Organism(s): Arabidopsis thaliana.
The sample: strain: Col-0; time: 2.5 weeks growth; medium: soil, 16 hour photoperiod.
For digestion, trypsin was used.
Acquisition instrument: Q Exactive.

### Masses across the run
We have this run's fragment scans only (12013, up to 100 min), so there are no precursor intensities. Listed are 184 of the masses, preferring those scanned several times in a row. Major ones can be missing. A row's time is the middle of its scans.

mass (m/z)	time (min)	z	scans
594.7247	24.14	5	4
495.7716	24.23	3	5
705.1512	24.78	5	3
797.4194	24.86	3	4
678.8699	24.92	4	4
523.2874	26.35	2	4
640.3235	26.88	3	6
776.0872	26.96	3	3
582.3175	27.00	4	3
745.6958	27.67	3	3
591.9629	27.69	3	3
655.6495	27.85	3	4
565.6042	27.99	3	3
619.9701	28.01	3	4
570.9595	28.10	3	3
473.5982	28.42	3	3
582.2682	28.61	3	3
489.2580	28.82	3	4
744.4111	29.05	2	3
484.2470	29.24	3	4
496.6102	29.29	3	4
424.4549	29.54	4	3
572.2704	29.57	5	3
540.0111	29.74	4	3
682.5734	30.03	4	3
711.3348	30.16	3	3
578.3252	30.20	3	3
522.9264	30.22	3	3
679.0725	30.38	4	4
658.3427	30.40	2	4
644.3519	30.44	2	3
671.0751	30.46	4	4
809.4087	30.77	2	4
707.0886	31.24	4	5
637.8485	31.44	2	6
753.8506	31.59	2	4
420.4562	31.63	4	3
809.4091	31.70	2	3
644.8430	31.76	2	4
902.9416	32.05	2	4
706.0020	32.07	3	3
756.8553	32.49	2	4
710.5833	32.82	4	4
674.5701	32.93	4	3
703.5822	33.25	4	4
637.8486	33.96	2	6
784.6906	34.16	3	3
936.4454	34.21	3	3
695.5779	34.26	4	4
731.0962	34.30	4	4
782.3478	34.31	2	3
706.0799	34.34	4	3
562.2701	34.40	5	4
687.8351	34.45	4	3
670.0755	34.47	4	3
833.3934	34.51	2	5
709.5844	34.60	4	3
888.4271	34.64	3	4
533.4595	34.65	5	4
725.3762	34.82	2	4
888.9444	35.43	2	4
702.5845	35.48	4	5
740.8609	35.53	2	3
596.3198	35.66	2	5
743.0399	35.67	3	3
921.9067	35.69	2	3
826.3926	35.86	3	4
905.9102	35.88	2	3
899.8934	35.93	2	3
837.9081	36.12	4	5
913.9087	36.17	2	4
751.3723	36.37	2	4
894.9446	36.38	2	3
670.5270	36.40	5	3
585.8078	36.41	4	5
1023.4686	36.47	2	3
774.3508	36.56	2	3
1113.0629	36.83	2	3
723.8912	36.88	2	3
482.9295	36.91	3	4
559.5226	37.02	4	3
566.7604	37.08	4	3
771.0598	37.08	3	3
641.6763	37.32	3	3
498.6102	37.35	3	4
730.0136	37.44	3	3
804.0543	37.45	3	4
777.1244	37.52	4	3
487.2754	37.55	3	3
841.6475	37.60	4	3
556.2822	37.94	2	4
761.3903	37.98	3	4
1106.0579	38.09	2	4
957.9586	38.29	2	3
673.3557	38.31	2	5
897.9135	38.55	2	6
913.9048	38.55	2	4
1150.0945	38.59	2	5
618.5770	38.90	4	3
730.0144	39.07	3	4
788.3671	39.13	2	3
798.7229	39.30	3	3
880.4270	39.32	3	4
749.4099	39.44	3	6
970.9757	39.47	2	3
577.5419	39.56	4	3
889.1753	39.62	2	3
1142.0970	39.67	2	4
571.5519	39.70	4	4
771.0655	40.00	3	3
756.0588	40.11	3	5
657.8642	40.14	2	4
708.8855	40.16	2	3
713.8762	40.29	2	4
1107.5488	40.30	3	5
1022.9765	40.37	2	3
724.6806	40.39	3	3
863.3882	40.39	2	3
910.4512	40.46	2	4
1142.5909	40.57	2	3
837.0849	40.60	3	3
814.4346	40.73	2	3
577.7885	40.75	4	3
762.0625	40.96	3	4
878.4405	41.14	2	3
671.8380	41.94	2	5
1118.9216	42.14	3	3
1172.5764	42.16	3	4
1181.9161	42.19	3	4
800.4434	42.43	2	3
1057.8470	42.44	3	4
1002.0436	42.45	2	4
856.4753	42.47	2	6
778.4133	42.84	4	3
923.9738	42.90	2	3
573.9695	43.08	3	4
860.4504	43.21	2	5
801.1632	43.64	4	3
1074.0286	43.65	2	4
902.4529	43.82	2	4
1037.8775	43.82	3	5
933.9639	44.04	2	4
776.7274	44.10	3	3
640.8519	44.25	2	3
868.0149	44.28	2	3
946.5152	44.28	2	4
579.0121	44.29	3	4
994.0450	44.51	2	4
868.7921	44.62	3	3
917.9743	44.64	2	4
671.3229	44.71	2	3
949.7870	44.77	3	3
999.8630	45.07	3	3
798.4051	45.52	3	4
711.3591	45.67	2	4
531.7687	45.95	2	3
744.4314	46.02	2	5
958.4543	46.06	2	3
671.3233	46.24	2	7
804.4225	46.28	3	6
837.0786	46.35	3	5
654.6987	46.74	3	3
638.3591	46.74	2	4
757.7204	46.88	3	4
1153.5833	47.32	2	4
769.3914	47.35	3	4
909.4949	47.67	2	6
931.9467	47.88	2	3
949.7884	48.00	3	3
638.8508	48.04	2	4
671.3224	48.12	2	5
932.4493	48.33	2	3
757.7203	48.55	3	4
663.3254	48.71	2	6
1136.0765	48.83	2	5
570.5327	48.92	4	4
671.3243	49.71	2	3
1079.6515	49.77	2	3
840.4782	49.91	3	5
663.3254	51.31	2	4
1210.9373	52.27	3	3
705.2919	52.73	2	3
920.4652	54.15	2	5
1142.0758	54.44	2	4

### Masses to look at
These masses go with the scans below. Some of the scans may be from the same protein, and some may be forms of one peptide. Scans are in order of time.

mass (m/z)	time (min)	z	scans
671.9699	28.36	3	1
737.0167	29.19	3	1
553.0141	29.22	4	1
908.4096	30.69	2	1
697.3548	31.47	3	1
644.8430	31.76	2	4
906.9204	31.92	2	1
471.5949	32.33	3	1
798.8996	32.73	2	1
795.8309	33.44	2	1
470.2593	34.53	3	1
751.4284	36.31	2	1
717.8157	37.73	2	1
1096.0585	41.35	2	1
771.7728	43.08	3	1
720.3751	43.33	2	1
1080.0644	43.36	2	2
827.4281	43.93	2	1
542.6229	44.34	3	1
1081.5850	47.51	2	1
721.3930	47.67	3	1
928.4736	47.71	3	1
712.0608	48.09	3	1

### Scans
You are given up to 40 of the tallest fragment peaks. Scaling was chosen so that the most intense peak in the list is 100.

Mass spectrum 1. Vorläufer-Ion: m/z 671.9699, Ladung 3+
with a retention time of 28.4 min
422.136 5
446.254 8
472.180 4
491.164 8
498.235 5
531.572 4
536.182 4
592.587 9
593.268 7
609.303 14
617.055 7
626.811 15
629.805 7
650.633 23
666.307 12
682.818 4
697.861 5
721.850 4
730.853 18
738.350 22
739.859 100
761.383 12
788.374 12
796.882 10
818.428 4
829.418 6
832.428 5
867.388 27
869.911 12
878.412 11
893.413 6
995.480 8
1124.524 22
Ion assignments: 609.303 = y5+, 738.350 = y6+, 867.388 = y7+, 995.480 = y8+, 498.235 = y8++, 1124.524 = y9+, 626.811 = y10++, 739.859 = y12++, 796.882 = y13++, 878.412 = y14++, 422.136 = b3+, 536.182 = b4+, 682.818 = y11-NH3++, 730.853 = y12-H2O++, 788.374 = y13-NH3++, 869.911 = y14-NH3++, 472.180 = b4-CH4SO+, 650.633 = p-CH4SO+++
Match: [Gln->pyro-Glu]-QM[Oxidation]YNPEKEKEEYEAAR
Reliability: secure, 99%
Alternative assignments: none
From: Alpha-glucan water dikinase 1, chloroplastic (GWD1, Q9SAC6)

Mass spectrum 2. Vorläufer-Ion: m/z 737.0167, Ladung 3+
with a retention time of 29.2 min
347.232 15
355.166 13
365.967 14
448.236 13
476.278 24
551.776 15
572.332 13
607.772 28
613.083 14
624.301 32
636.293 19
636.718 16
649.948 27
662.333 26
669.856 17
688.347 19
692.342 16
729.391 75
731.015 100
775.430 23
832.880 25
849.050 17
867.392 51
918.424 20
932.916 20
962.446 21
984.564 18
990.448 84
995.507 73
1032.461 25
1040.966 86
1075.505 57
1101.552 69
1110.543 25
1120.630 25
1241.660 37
Ion assignments: 347.232 = y3+, 476.278 = y4+, 662.333 = y6+, 775.430 = y7+, 995.507 = y9+, 1110.543 = y10+, 624.301 = y11++, 832.880 = y15++, 932.916 = y17++, 990.448 = y18++, 1040.966 = y19++, 962.446 = b9+, 607.772 = b11++, 636.293 = b12++, 867.392 = b16++, 1032.461 = y19-NH3++, 731.015 = p-H2O+++
Match: KTDSIENSSHDGYLGEELSK
Reliability: secure, 99%
Alternative assignments: none
From: hypothetical protein (AT9943_LOCUS6242, A0A7G2E8P3)

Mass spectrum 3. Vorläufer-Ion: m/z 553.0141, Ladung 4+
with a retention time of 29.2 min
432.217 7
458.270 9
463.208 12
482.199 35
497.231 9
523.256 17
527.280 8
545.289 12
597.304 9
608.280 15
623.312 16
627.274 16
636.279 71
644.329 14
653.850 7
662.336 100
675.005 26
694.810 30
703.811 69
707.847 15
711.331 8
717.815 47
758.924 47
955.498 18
Ion assignments: 662.336 = y6+, 711.331 = y13++, 432.217 = b4+, 545.289 = b5+, 636.279 = b12++, 717.815 = b13++, 644.329 = y6-H2O+, 527.280 = b5-H2O+, 627.274 = b12-H2O++
Match: KTDSIENSSHDGYLGEELSK
Reliability: probable, 90%
Alternative assignments: none
From: hypothetical protein (AT9943_LOCUS6242, A0A7G2E8P3)

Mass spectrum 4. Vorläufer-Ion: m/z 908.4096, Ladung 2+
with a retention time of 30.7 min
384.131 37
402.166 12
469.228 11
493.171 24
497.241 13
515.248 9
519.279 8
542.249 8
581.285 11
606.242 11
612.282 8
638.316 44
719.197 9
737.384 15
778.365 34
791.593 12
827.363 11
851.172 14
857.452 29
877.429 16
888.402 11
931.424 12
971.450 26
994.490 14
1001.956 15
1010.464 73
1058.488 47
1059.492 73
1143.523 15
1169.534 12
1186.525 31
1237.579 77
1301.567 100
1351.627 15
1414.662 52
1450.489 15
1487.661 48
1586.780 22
Ion assignments: 581.285 = y5+, 638.316 = y6+, 737.384 = y7+, 971.450 = y9+, 1058.488 = y10+, 1186.525 = y11+, 1301.567 = y12+, 1414.662 = y13+, 402.166 = b4+, 515.248 = b5+, 994.490 = y10-CH4SO+, 1169.534 = y11-NH3+, 1237.579 = y12-CH4SO+, 497.241 = b5-H2O+, 827.363 = b8-H2O+
Match: ESGQLDQSSM[Oxidation]VGSFAEK
Reliability: secure, 99%
Alternative assignments: none
From: hypothetical protein (AT9943_LOCUS6242, A0A7G2E8P3)

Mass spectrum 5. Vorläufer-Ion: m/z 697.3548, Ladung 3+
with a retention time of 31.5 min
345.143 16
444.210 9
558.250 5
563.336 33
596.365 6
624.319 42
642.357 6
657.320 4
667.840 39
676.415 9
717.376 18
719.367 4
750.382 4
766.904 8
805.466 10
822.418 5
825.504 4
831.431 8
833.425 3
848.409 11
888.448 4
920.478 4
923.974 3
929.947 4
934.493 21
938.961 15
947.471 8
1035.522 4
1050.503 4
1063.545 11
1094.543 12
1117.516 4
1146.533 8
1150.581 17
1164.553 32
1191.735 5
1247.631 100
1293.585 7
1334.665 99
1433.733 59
Ion assignments: 563.336 = y4+, 676.415 = y5+, 805.466 = y6+, 934.493 = y7+, 1063.545 = y8+, 1150.581 = y9+, 1247.631 = y10+, 624.319 = y10++, 1334.665 = y11+, 667.840 = y11++, 1433.733 = y12+, 717.376 = y12++, 766.904 = y13++, 831.431 = y14++, 888.448 = y15++, 938.961 = y16++, 558.250 = b5+, 657.320 = b6+, 822.418 = y14-H2O++, 345.143 = int. TNE, 444.210 = int. VTNE
Match: NVTNEVVSPSEEEIPYKR
Reliability: secure, 99%
Alternative assignments: none
From: hypothetical protein (AT9943_LOCUS6242, A0A7G2E8P3)

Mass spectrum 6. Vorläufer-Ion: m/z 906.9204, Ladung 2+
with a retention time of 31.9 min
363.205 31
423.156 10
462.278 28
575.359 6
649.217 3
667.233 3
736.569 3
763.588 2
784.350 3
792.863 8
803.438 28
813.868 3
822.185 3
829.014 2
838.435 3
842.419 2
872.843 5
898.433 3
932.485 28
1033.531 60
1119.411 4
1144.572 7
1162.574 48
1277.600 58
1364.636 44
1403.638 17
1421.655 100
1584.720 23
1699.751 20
Ion assignments: 575.359 = y5+, 803.438 = y7+, 932.485 = y8+, 1033.531 = y9+, 1162.574 = y10+, 1277.600 = y11+, 1364.636 = y12+, 1421.655 = y13+, 1584.720 = y14+, 792.863 = y14++, 1699.751 = y15+, 1144.572 = y10-H2O+, 1403.638 = y13-H2O+, 784.350 = y14-NH3++, 423.156 = int. DYGS
Match: IDYGSDETENNIVSTR
Reliability: secure, 99%
Alternative assignments: none
From: hypothetical protein (AT9943_LOCUS6242, A0A7G2E8P3)

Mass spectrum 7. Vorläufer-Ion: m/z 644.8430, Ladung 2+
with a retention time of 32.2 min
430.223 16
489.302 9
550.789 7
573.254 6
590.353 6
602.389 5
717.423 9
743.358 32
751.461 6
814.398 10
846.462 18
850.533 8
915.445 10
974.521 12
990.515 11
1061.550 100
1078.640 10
Ion assignments: 489.302 = y5+, 602.389 = y6+, 717.423 = y7+, 846.462 = y8+, 974.521 = y9+, 1061.550 = y10+
Match: NISQEDIISAAK
Reliability: secure, 99%
Alternative assignments: none
From: ABC transporter B family member 26, chloroplastic (ABCB26, Q8RY46)

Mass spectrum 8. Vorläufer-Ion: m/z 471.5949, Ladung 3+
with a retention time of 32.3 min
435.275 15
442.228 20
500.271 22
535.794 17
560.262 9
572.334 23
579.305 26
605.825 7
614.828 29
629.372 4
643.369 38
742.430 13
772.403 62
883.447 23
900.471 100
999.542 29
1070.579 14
Ion assignments: 435.275 = y3+, 572.334 = y4+, 643.369 = y5+, 900.471 = y7+, 999.542 = y8+, 500.271 = y8++, 1070.579 = y9+, 535.794 = y9++, 579.305 = y10++, 614.828 = y11++, 883.447 = y7-NH3+, 442.228 = y7-NH3++, 605.825 = y11-H2O++
Match: AIASAVQEAHFLR
Reliability: secure, 99%
Alternative assignments: none
From: hypothetical protein (AT9943_LOCUS6242, A0A7G2E8P3)

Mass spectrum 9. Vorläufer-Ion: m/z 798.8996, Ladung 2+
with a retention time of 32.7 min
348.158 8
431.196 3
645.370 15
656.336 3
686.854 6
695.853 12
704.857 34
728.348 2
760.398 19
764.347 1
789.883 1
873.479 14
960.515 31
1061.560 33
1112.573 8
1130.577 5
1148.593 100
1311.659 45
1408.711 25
Ion assignments: 645.370 = y5+, 760.398 = y6+, 873.479 = y7+, 960.515 = y8+, 1061.560 = y9+, 1148.593 = y10+, 1311.659 = y11+, 656.336 = y11++, 1408.711 = y12+, 704.857 = y12++, 1130.577 = y10-H2O+, 695.853 = y12-H2O++, 431.196 = b4-H2O+, 348.158 = int. SPY
Match: TSPYSTSLDQQLTR
Reliability: secure, 99%
Alternative assignments: none
From: hypothetical protein (AT9943_LOCUS6242, A0A7G2E8P3)

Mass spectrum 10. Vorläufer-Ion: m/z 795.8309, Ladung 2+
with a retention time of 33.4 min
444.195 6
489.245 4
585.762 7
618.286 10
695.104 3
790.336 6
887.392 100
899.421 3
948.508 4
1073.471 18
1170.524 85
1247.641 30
Ion assignments: 489.245 = y4+, 618.286 = y5+, 790.336 = y7+, 887.392 = y8+, 444.195 = y8++, 1073.471 = y9+, 1170.524 = y10+, 585.762 = y10++
Match: SSDMPWPGDEGEQR
Reliability: probable, 90%
Alternative assignments: none
From: Alpha-glucan water dikinase 1, chloroplastic (GWD1, Q9SAC6)

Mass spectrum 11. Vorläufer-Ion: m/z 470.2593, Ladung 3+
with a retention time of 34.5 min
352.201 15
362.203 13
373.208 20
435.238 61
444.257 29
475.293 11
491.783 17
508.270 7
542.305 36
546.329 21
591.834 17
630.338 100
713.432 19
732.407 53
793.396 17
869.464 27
Ion assignments: 362.203 = y3+, 475.293 = y4+, 546.329 = y5+, 732.407 = y6+, 869.464 = y7+, 435.238 = y7++, 491.783 = y8++, 542.305 = y9++, 591.834 = y10++, 352.201 = int. TLH, 508.270 = int. LHWA
Match: EPVTLHWALSQK
Reliability: secure, 99%
Alternative assignments: none
From: Alpha-glucan water dikinase 1, chloroplastic (GWD1, Q9SAC6)

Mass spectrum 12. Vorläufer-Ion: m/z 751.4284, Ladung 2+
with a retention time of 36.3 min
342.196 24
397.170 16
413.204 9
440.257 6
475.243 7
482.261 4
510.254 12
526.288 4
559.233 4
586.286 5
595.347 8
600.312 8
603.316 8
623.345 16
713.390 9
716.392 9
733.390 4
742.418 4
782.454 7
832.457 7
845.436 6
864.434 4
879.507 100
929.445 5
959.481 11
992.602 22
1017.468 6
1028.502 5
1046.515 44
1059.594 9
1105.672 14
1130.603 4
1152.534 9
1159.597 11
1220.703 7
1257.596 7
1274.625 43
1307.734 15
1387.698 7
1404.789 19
Ion assignments: 782.454 = y7+, 879.507 = y8+, 440.257 = y8++, 1105.672 = y10+, 1220.703 = y11+, 1307.734 = y12+, 1404.789 = y13+, 397.170 = b4+, 510.254 = b5+, 623.345 = b6+, 482.261 = a5+, 595.347 = a6+, 742.418 = p-H2O++, 413.204 = int. PSDI, 526.288 = int. PSDIL
Match: PPSDILPPNSLPVR
Reliability: secure, 99%
Alternative assignments: none
From: Alpha-glucan water dikinase 1, chloroplastic (GWD1, Q9SAC6)

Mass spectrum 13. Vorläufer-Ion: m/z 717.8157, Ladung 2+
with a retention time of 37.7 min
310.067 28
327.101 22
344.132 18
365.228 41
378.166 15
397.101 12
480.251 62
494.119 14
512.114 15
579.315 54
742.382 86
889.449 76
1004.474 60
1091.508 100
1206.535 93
Ion assignments: 480.251 = y4+, 579.315 = y5+, 742.382 = y6+, 889.449 = y7+, 1004.474 = y8+, 1091.508 = y9+, 1206.535 = y10+, 378.166 = int. YVD
Match: NNDSDFYVDFAK
Reliability: secure, 99%
Alternative assignments: none
From: Alpha-glucan water dikinase 1, chloroplastic (GWD1, Q9SAC6)

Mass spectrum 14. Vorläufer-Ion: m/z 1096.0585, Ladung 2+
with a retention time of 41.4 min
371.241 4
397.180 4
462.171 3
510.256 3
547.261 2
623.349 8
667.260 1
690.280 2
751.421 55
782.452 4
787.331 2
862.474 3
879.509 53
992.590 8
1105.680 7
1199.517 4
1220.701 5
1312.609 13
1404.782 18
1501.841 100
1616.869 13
Compared with scan 12, this peptide measures about 689.26 Da heavier. The peaks in common include that scan's y7+, y8+, y10+, y11+ and y13+. Shifted by that mass: scan 12's b5+ to 1199.517 (b11+ here), b6+ to 1312.609 (b12+ here).
Ion assignments: 371.241 = y3+, 782.452 = y7+, 879.509 = y8+, 992.590 = y9+, 1105.680 = y10+, 1220.701 = y11+, 1404.782 = y13+, 1501.841 = y14+, 751.421 = y14++, 1616.869 = y15+, 462.171 = b4+, 690.280 = b6+, 787.331 = b7+, 1199.517 = b11+, 1312.609 = b12+, 862.474 = y8-NH3+, 510.256 = int. PPSDI
Match: GGEW[Dioxidation]LDPPSDILPPNSLPVR
Reliability: probable, 85%
Alternative assignments: something else (outside chance, 15%)
From: Alpha-glucan water dikinase 1, chloroplastic (GWD1, Q9SAC6)

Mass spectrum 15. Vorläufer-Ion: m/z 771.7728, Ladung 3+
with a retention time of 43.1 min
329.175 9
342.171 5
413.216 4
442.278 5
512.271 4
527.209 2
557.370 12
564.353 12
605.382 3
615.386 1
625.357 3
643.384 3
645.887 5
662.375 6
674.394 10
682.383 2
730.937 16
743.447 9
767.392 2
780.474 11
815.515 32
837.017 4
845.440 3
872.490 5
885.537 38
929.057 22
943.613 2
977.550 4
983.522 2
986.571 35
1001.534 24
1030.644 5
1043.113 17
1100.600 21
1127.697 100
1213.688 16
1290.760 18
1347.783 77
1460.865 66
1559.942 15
Ion assignments: 605.382 = y5+, 815.515 = y7+, 943.613 = y8+, 1030.644 = y9+, 1127.697 = y10+, 564.353 = y10++, 1290.760 = y11+, 645.887 = y11++, 1347.783 = y12+, 674.394 = y12++, 1460.865 = y13+, 730.937 = y13++, 1559.942 = y14+, 780.474 = y14++, 837.017 = y15++, 885.537 = y16++, 929.057 = y17++, 986.571 = y18++, 1043.113 = y19++, 527.209 = b5-NH3+, 643.384 = int. PLVLGY
Match: NNLDSPLVLGYPSKPIGLFIR
Reliability: secure, 99%
Alternative assignments: none
From: Alpha-glucan water dikinase 1, chloroplastic (GWD1, Q9SAC6)

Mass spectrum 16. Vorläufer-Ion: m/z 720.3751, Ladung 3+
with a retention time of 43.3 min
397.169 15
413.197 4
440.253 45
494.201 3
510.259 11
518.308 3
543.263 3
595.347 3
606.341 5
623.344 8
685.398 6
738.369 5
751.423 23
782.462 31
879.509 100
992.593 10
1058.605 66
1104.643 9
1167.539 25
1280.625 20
Compared with scan 14, the neutral mass is about 32.00 Da lighter. Recurring here: scan 14's y7+, y8+, y9+ and y14++. Moved by the same mass: that scan's b11+ to 1167.539, b12+ to 1280.625.
Ion assignments: 685.398 = y6+, 782.462 = y7+, 879.509 = y8+, 440.253 = y8++, 992.593 = y9+, 751.423 = y14++, 543.263 = b5+, 1167.539 = b11+, 1280.625 = b12+, 510.259 = int. PPSDI, 623.344 = int. PPSDIL
Match: GGEWLDPPSDILPPNSLPVR
Reliability: probable, 90%
Alternative assignments: none
From: Alpha-glucan water dikinase 1, chloroplastic (GWD1, Q9SAC6)

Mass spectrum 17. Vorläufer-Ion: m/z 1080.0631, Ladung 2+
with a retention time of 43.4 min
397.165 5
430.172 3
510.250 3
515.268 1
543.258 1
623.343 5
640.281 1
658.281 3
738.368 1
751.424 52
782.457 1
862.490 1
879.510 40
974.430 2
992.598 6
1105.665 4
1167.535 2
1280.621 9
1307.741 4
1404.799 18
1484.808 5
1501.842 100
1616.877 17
Same neutral mass as scan 16, in a different charge state and at about the same time. The peaks in common include scan 16's b5+, b11+, b12+, y7+, y8+, y9+ and y14++.
Ion assignments: 782.457 = y7+, 879.510 = y8+, 992.598 = y9+, 1105.665 = y10+, 1307.741 = y12+, 1404.799 = y13+, 1501.842 = y14+, 751.424 = y14++, 1616.877 = y15+, 430.172 = b4+, 543.258 = b5+, 658.281 = b6+, 1167.535 = b11+, 1280.621 = b12+, 862.490 = y8-NH3+, 1484.808 = y14-NH3+, 640.281 = b6-H2O+, 623.343 = int. PPSDIL
Match: GGEWLDPPSDILPPNSLPVR
Reliability: probable, 90%
Alternative assignments: none
From: Alpha-glucan water dikinase 1, chloroplastic (GWD1, Q9SAC6)

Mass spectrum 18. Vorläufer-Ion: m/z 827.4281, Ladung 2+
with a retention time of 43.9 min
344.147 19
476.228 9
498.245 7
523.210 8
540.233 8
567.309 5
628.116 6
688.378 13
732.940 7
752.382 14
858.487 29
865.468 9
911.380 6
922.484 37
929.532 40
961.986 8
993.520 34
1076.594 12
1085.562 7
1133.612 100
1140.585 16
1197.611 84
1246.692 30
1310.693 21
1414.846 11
Ion assignments: 540.233 = y3+, 752.382 = y5+, 865.468 = y6+, 922.484 = y7+, 993.520 = y8+, 1140.585 = y9+, 1197.611 = y10+, 1310.693 = y11+, 476.228 = y3-CH4SO+, 688.378 = y5-CH4SO+, 858.487 = y7-CH4SO+, 1076.594 = y9-CH4SO+, 1133.612 = y10-CH4SO+, 1246.692 = y11-CH4SO+
Match: SAGQLGFAGILVW[Dioxidation]M[Oxidation]R
Reliability: probable, 85%
Alternative assignments: something else (outside chance, 15%)
From: Alpha-glucan water dikinase 1, chloroplastic (GWD1, Q9SAC6)

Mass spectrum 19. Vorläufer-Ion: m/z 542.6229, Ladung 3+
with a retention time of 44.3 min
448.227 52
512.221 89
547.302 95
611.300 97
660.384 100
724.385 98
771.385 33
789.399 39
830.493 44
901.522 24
Ion assignments: 512.221 = y3+, 611.300 = y4+, 724.385 = y5+, 789.399 = b9+, 448.227 = y3-CH4SO+, 547.302 = y4-CH4SO+, 660.384 = y5-CH4SO+, 830.493 = y7-CH4SO+, 901.522 = y8-CH4SO+, 771.385 = b9-H2O+
Match: SAGQLGFAGILVW[Trp->Kynurenin]M[Oxidation]R
Reliability: uncertain, 40%
Alternative assignments: something else (uncertain, 60%)
From: Alpha-glucan water dikinase 1, chloroplastic (GWD1, Q9SAC6), if the peptide is right

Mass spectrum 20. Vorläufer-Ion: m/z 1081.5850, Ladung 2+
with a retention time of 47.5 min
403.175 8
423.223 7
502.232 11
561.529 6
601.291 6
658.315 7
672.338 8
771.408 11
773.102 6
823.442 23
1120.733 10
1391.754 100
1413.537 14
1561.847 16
Ion assignments: 423.223 = y3+, 823.442 = y7+, 1391.754 = y13+, 1561.847 = y15+, 502.232 = b4+, 601.291 = b5+, 658.315 = b6+, 771.408 = b7+, 672.338 = int. PSW[Dioxidation]VGI
Match: VPSW[Dioxidation]VGIPTSVALPFGVFEK
Reliability: outside chance, 35%
Alternative assignments: something else (favoured, 65%)
From: Alpha-glucan water dikinase 1, chloroplastic (GWD1, Q9SAC6), if the peptide is right

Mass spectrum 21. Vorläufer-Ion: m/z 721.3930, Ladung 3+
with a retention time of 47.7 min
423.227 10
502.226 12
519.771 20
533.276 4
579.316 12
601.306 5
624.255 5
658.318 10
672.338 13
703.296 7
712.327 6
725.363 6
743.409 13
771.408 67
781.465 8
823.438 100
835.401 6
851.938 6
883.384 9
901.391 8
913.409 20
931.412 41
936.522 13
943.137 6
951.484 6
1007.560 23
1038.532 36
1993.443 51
Ion assignments: 423.227 = y3+, 579.316 = y5+, 823.438 = y7+, 936.522 = y8+, 1007.560 = y9+, 502.226 = b4+, 601.306 = b5+, 658.318 = b6+, 771.408 = b7+, 1038.532 = b10-H2O+, 743.409 = a7+, 672.338 = int. PSW[Dioxidation]VGI
Match: VPSW[Dioxidation]VGIPTSVALPFGVFEK
Reliability: outside chance, 35%
Alternative assignments: something else (favoured, 65%)
From: Alpha-glucan water dikinase 1, chloroplastic (GWD1, Q9SAC6), if the peptide is right

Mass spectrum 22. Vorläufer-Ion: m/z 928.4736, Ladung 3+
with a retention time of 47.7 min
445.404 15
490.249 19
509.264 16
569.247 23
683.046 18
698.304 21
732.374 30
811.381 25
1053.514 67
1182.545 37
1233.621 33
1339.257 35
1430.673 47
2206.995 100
Ion assignments: 569.247 = y5+, 698.304 = y6+, 811.381 = y7+, 1053.514 = y9+, 1182.545 = y10+, 1430.673 = y12+, 732.374 = b7+
Match: LTITSTDLPSPVQTFELEIEGDSYK
Reliability: probable, 90%
Alternative assignments: none
From: Alpha-glucan water dikinase 1, chloroplastic (GWD1, Q9SAC6)

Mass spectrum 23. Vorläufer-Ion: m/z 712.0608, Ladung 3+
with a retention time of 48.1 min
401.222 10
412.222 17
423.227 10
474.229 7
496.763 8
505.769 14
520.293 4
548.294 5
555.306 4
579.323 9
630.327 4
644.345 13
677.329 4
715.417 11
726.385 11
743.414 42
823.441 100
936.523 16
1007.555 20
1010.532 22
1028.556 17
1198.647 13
Ion assignments: 423.227 = y3+, 579.323 = y5+, 726.385 = y6+, 823.441 = y7+, 412.222 = y7++, 936.523 = y8+, 1007.555 = y9+, 474.229 = b4+, 630.327 = b6+, 743.414 = b7+, 1028.556 = b10+, 1198.647 = b12+, 1010.532 = b10-H2O+, 715.417 = a7+, 401.222 = int. PFGV, 644.345 = int. PSW[Trp->Kynurenin]VGI, 677.329 = int. PFGVFE
Match: VPSW[Trp->Kynurenin]VGIPTSVALPFGVFEK
Reliability: probable, 85%
Alternative assignments: something else (outside chance, 15%)
From: Alpha-glucan water dikinase 1, chloroplastic (GWD1, Q9SAC6)

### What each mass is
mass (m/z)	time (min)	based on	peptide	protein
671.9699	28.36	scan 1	[Gln->pyro-Glu]-QM[Oxidation]YNPEKEKEEYEAAR	GWD1
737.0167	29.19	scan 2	KTDSIENSSHDGYLGEELSK	hypothetical protein (A0A7G2E8P3)
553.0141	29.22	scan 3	KTDSIENSSHDGYLGEELSK	hypothetical protein (A0A7G2E8P3)
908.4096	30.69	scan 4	ESGQLDQSSM[Oxidation]VGSFAEK	hypothetical protein (A0A7G2E8P3)
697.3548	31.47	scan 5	NVTNEVVSPSEEEIPYKR	hypothetical protein (A0A7G2E8P3)
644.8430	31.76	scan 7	NISQEDIISAAK	ABCB26
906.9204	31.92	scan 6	IDYGSDETENNIVSTR	hypothetical protein (A0A7G2E8P3)
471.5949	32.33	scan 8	AIASAVQEAHFLR	hypothetical protein (A0A7G2E8P3)
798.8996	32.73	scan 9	TSPYSTSLDQQLTR	hypothetical protein (A0A7G2E8P3)
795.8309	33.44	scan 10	SSDMPWPGDEGEQR	GWD1
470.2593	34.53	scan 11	EPVTLHWALSQK	GWD1
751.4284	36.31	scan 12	PPSDILPPNSLPVR	GWD1
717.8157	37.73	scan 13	NNDSDFYVDFAK	GWD1
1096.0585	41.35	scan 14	GGEW[Dioxidation]LDPPSDILPPNSLPVR	GWD1
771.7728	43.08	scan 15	NNLDSPLVLGYPSKPIGLFIR	GWD1
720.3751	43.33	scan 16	GGEWLDPPSDILPPNSLPVR	GWD1
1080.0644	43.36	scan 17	GGEWLDPPSDILPPNSLPVR	GWD1
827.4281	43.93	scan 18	SAGQLGFAGILVW[Dioxidation]M[Oxidation]R	GWD1
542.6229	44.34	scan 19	SAGQLGFAGILVW[Trp->Kynurenin]M[Oxidation]R (only a guess)	GWD1, if the peptide is right
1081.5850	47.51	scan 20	VPSW[Dioxidation]VGIPTSVALPFGVFEK (only a guess)	GWD1, if the peptide is right
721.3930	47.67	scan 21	VPSW[Dioxidation]VGIPTSVALPFGVFEK (only a guess)	GWD1, if the peptide is right
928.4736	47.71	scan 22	LTITSTDLPSPVQTFELEIEGDSYK	GWD1
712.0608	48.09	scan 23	VPSW[Trp->Kynurenin]VGIPTSVALPFGVFEK	GWD1

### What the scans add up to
- Scans 1, 10, 11, 12, 13, 14, 15, 16, 17, 18, 22 and 23: 10 peptides of Alpha-glucan water dikinase 1, chloroplastic (GWD1, Q9SAC6). These scans cover residues 230-245, 390-421, 428-452, 467-478, 528-542, 1107-1126, 1181-1194 and 1287-1307 of its 1399 residues. Scans 19, 20 and 21 may belong here too.
- Scans 2, 3, 4, 5, 6, 8 and 9: 6 peptides of hypothetical protein (AT9943_LOCUS6242, A0A7G2E8P3). These scans cover residues 411-424, 636-651, 1091-1108, 1166-1185, 1392-1404 and 1525-1541 of its 2004 residues.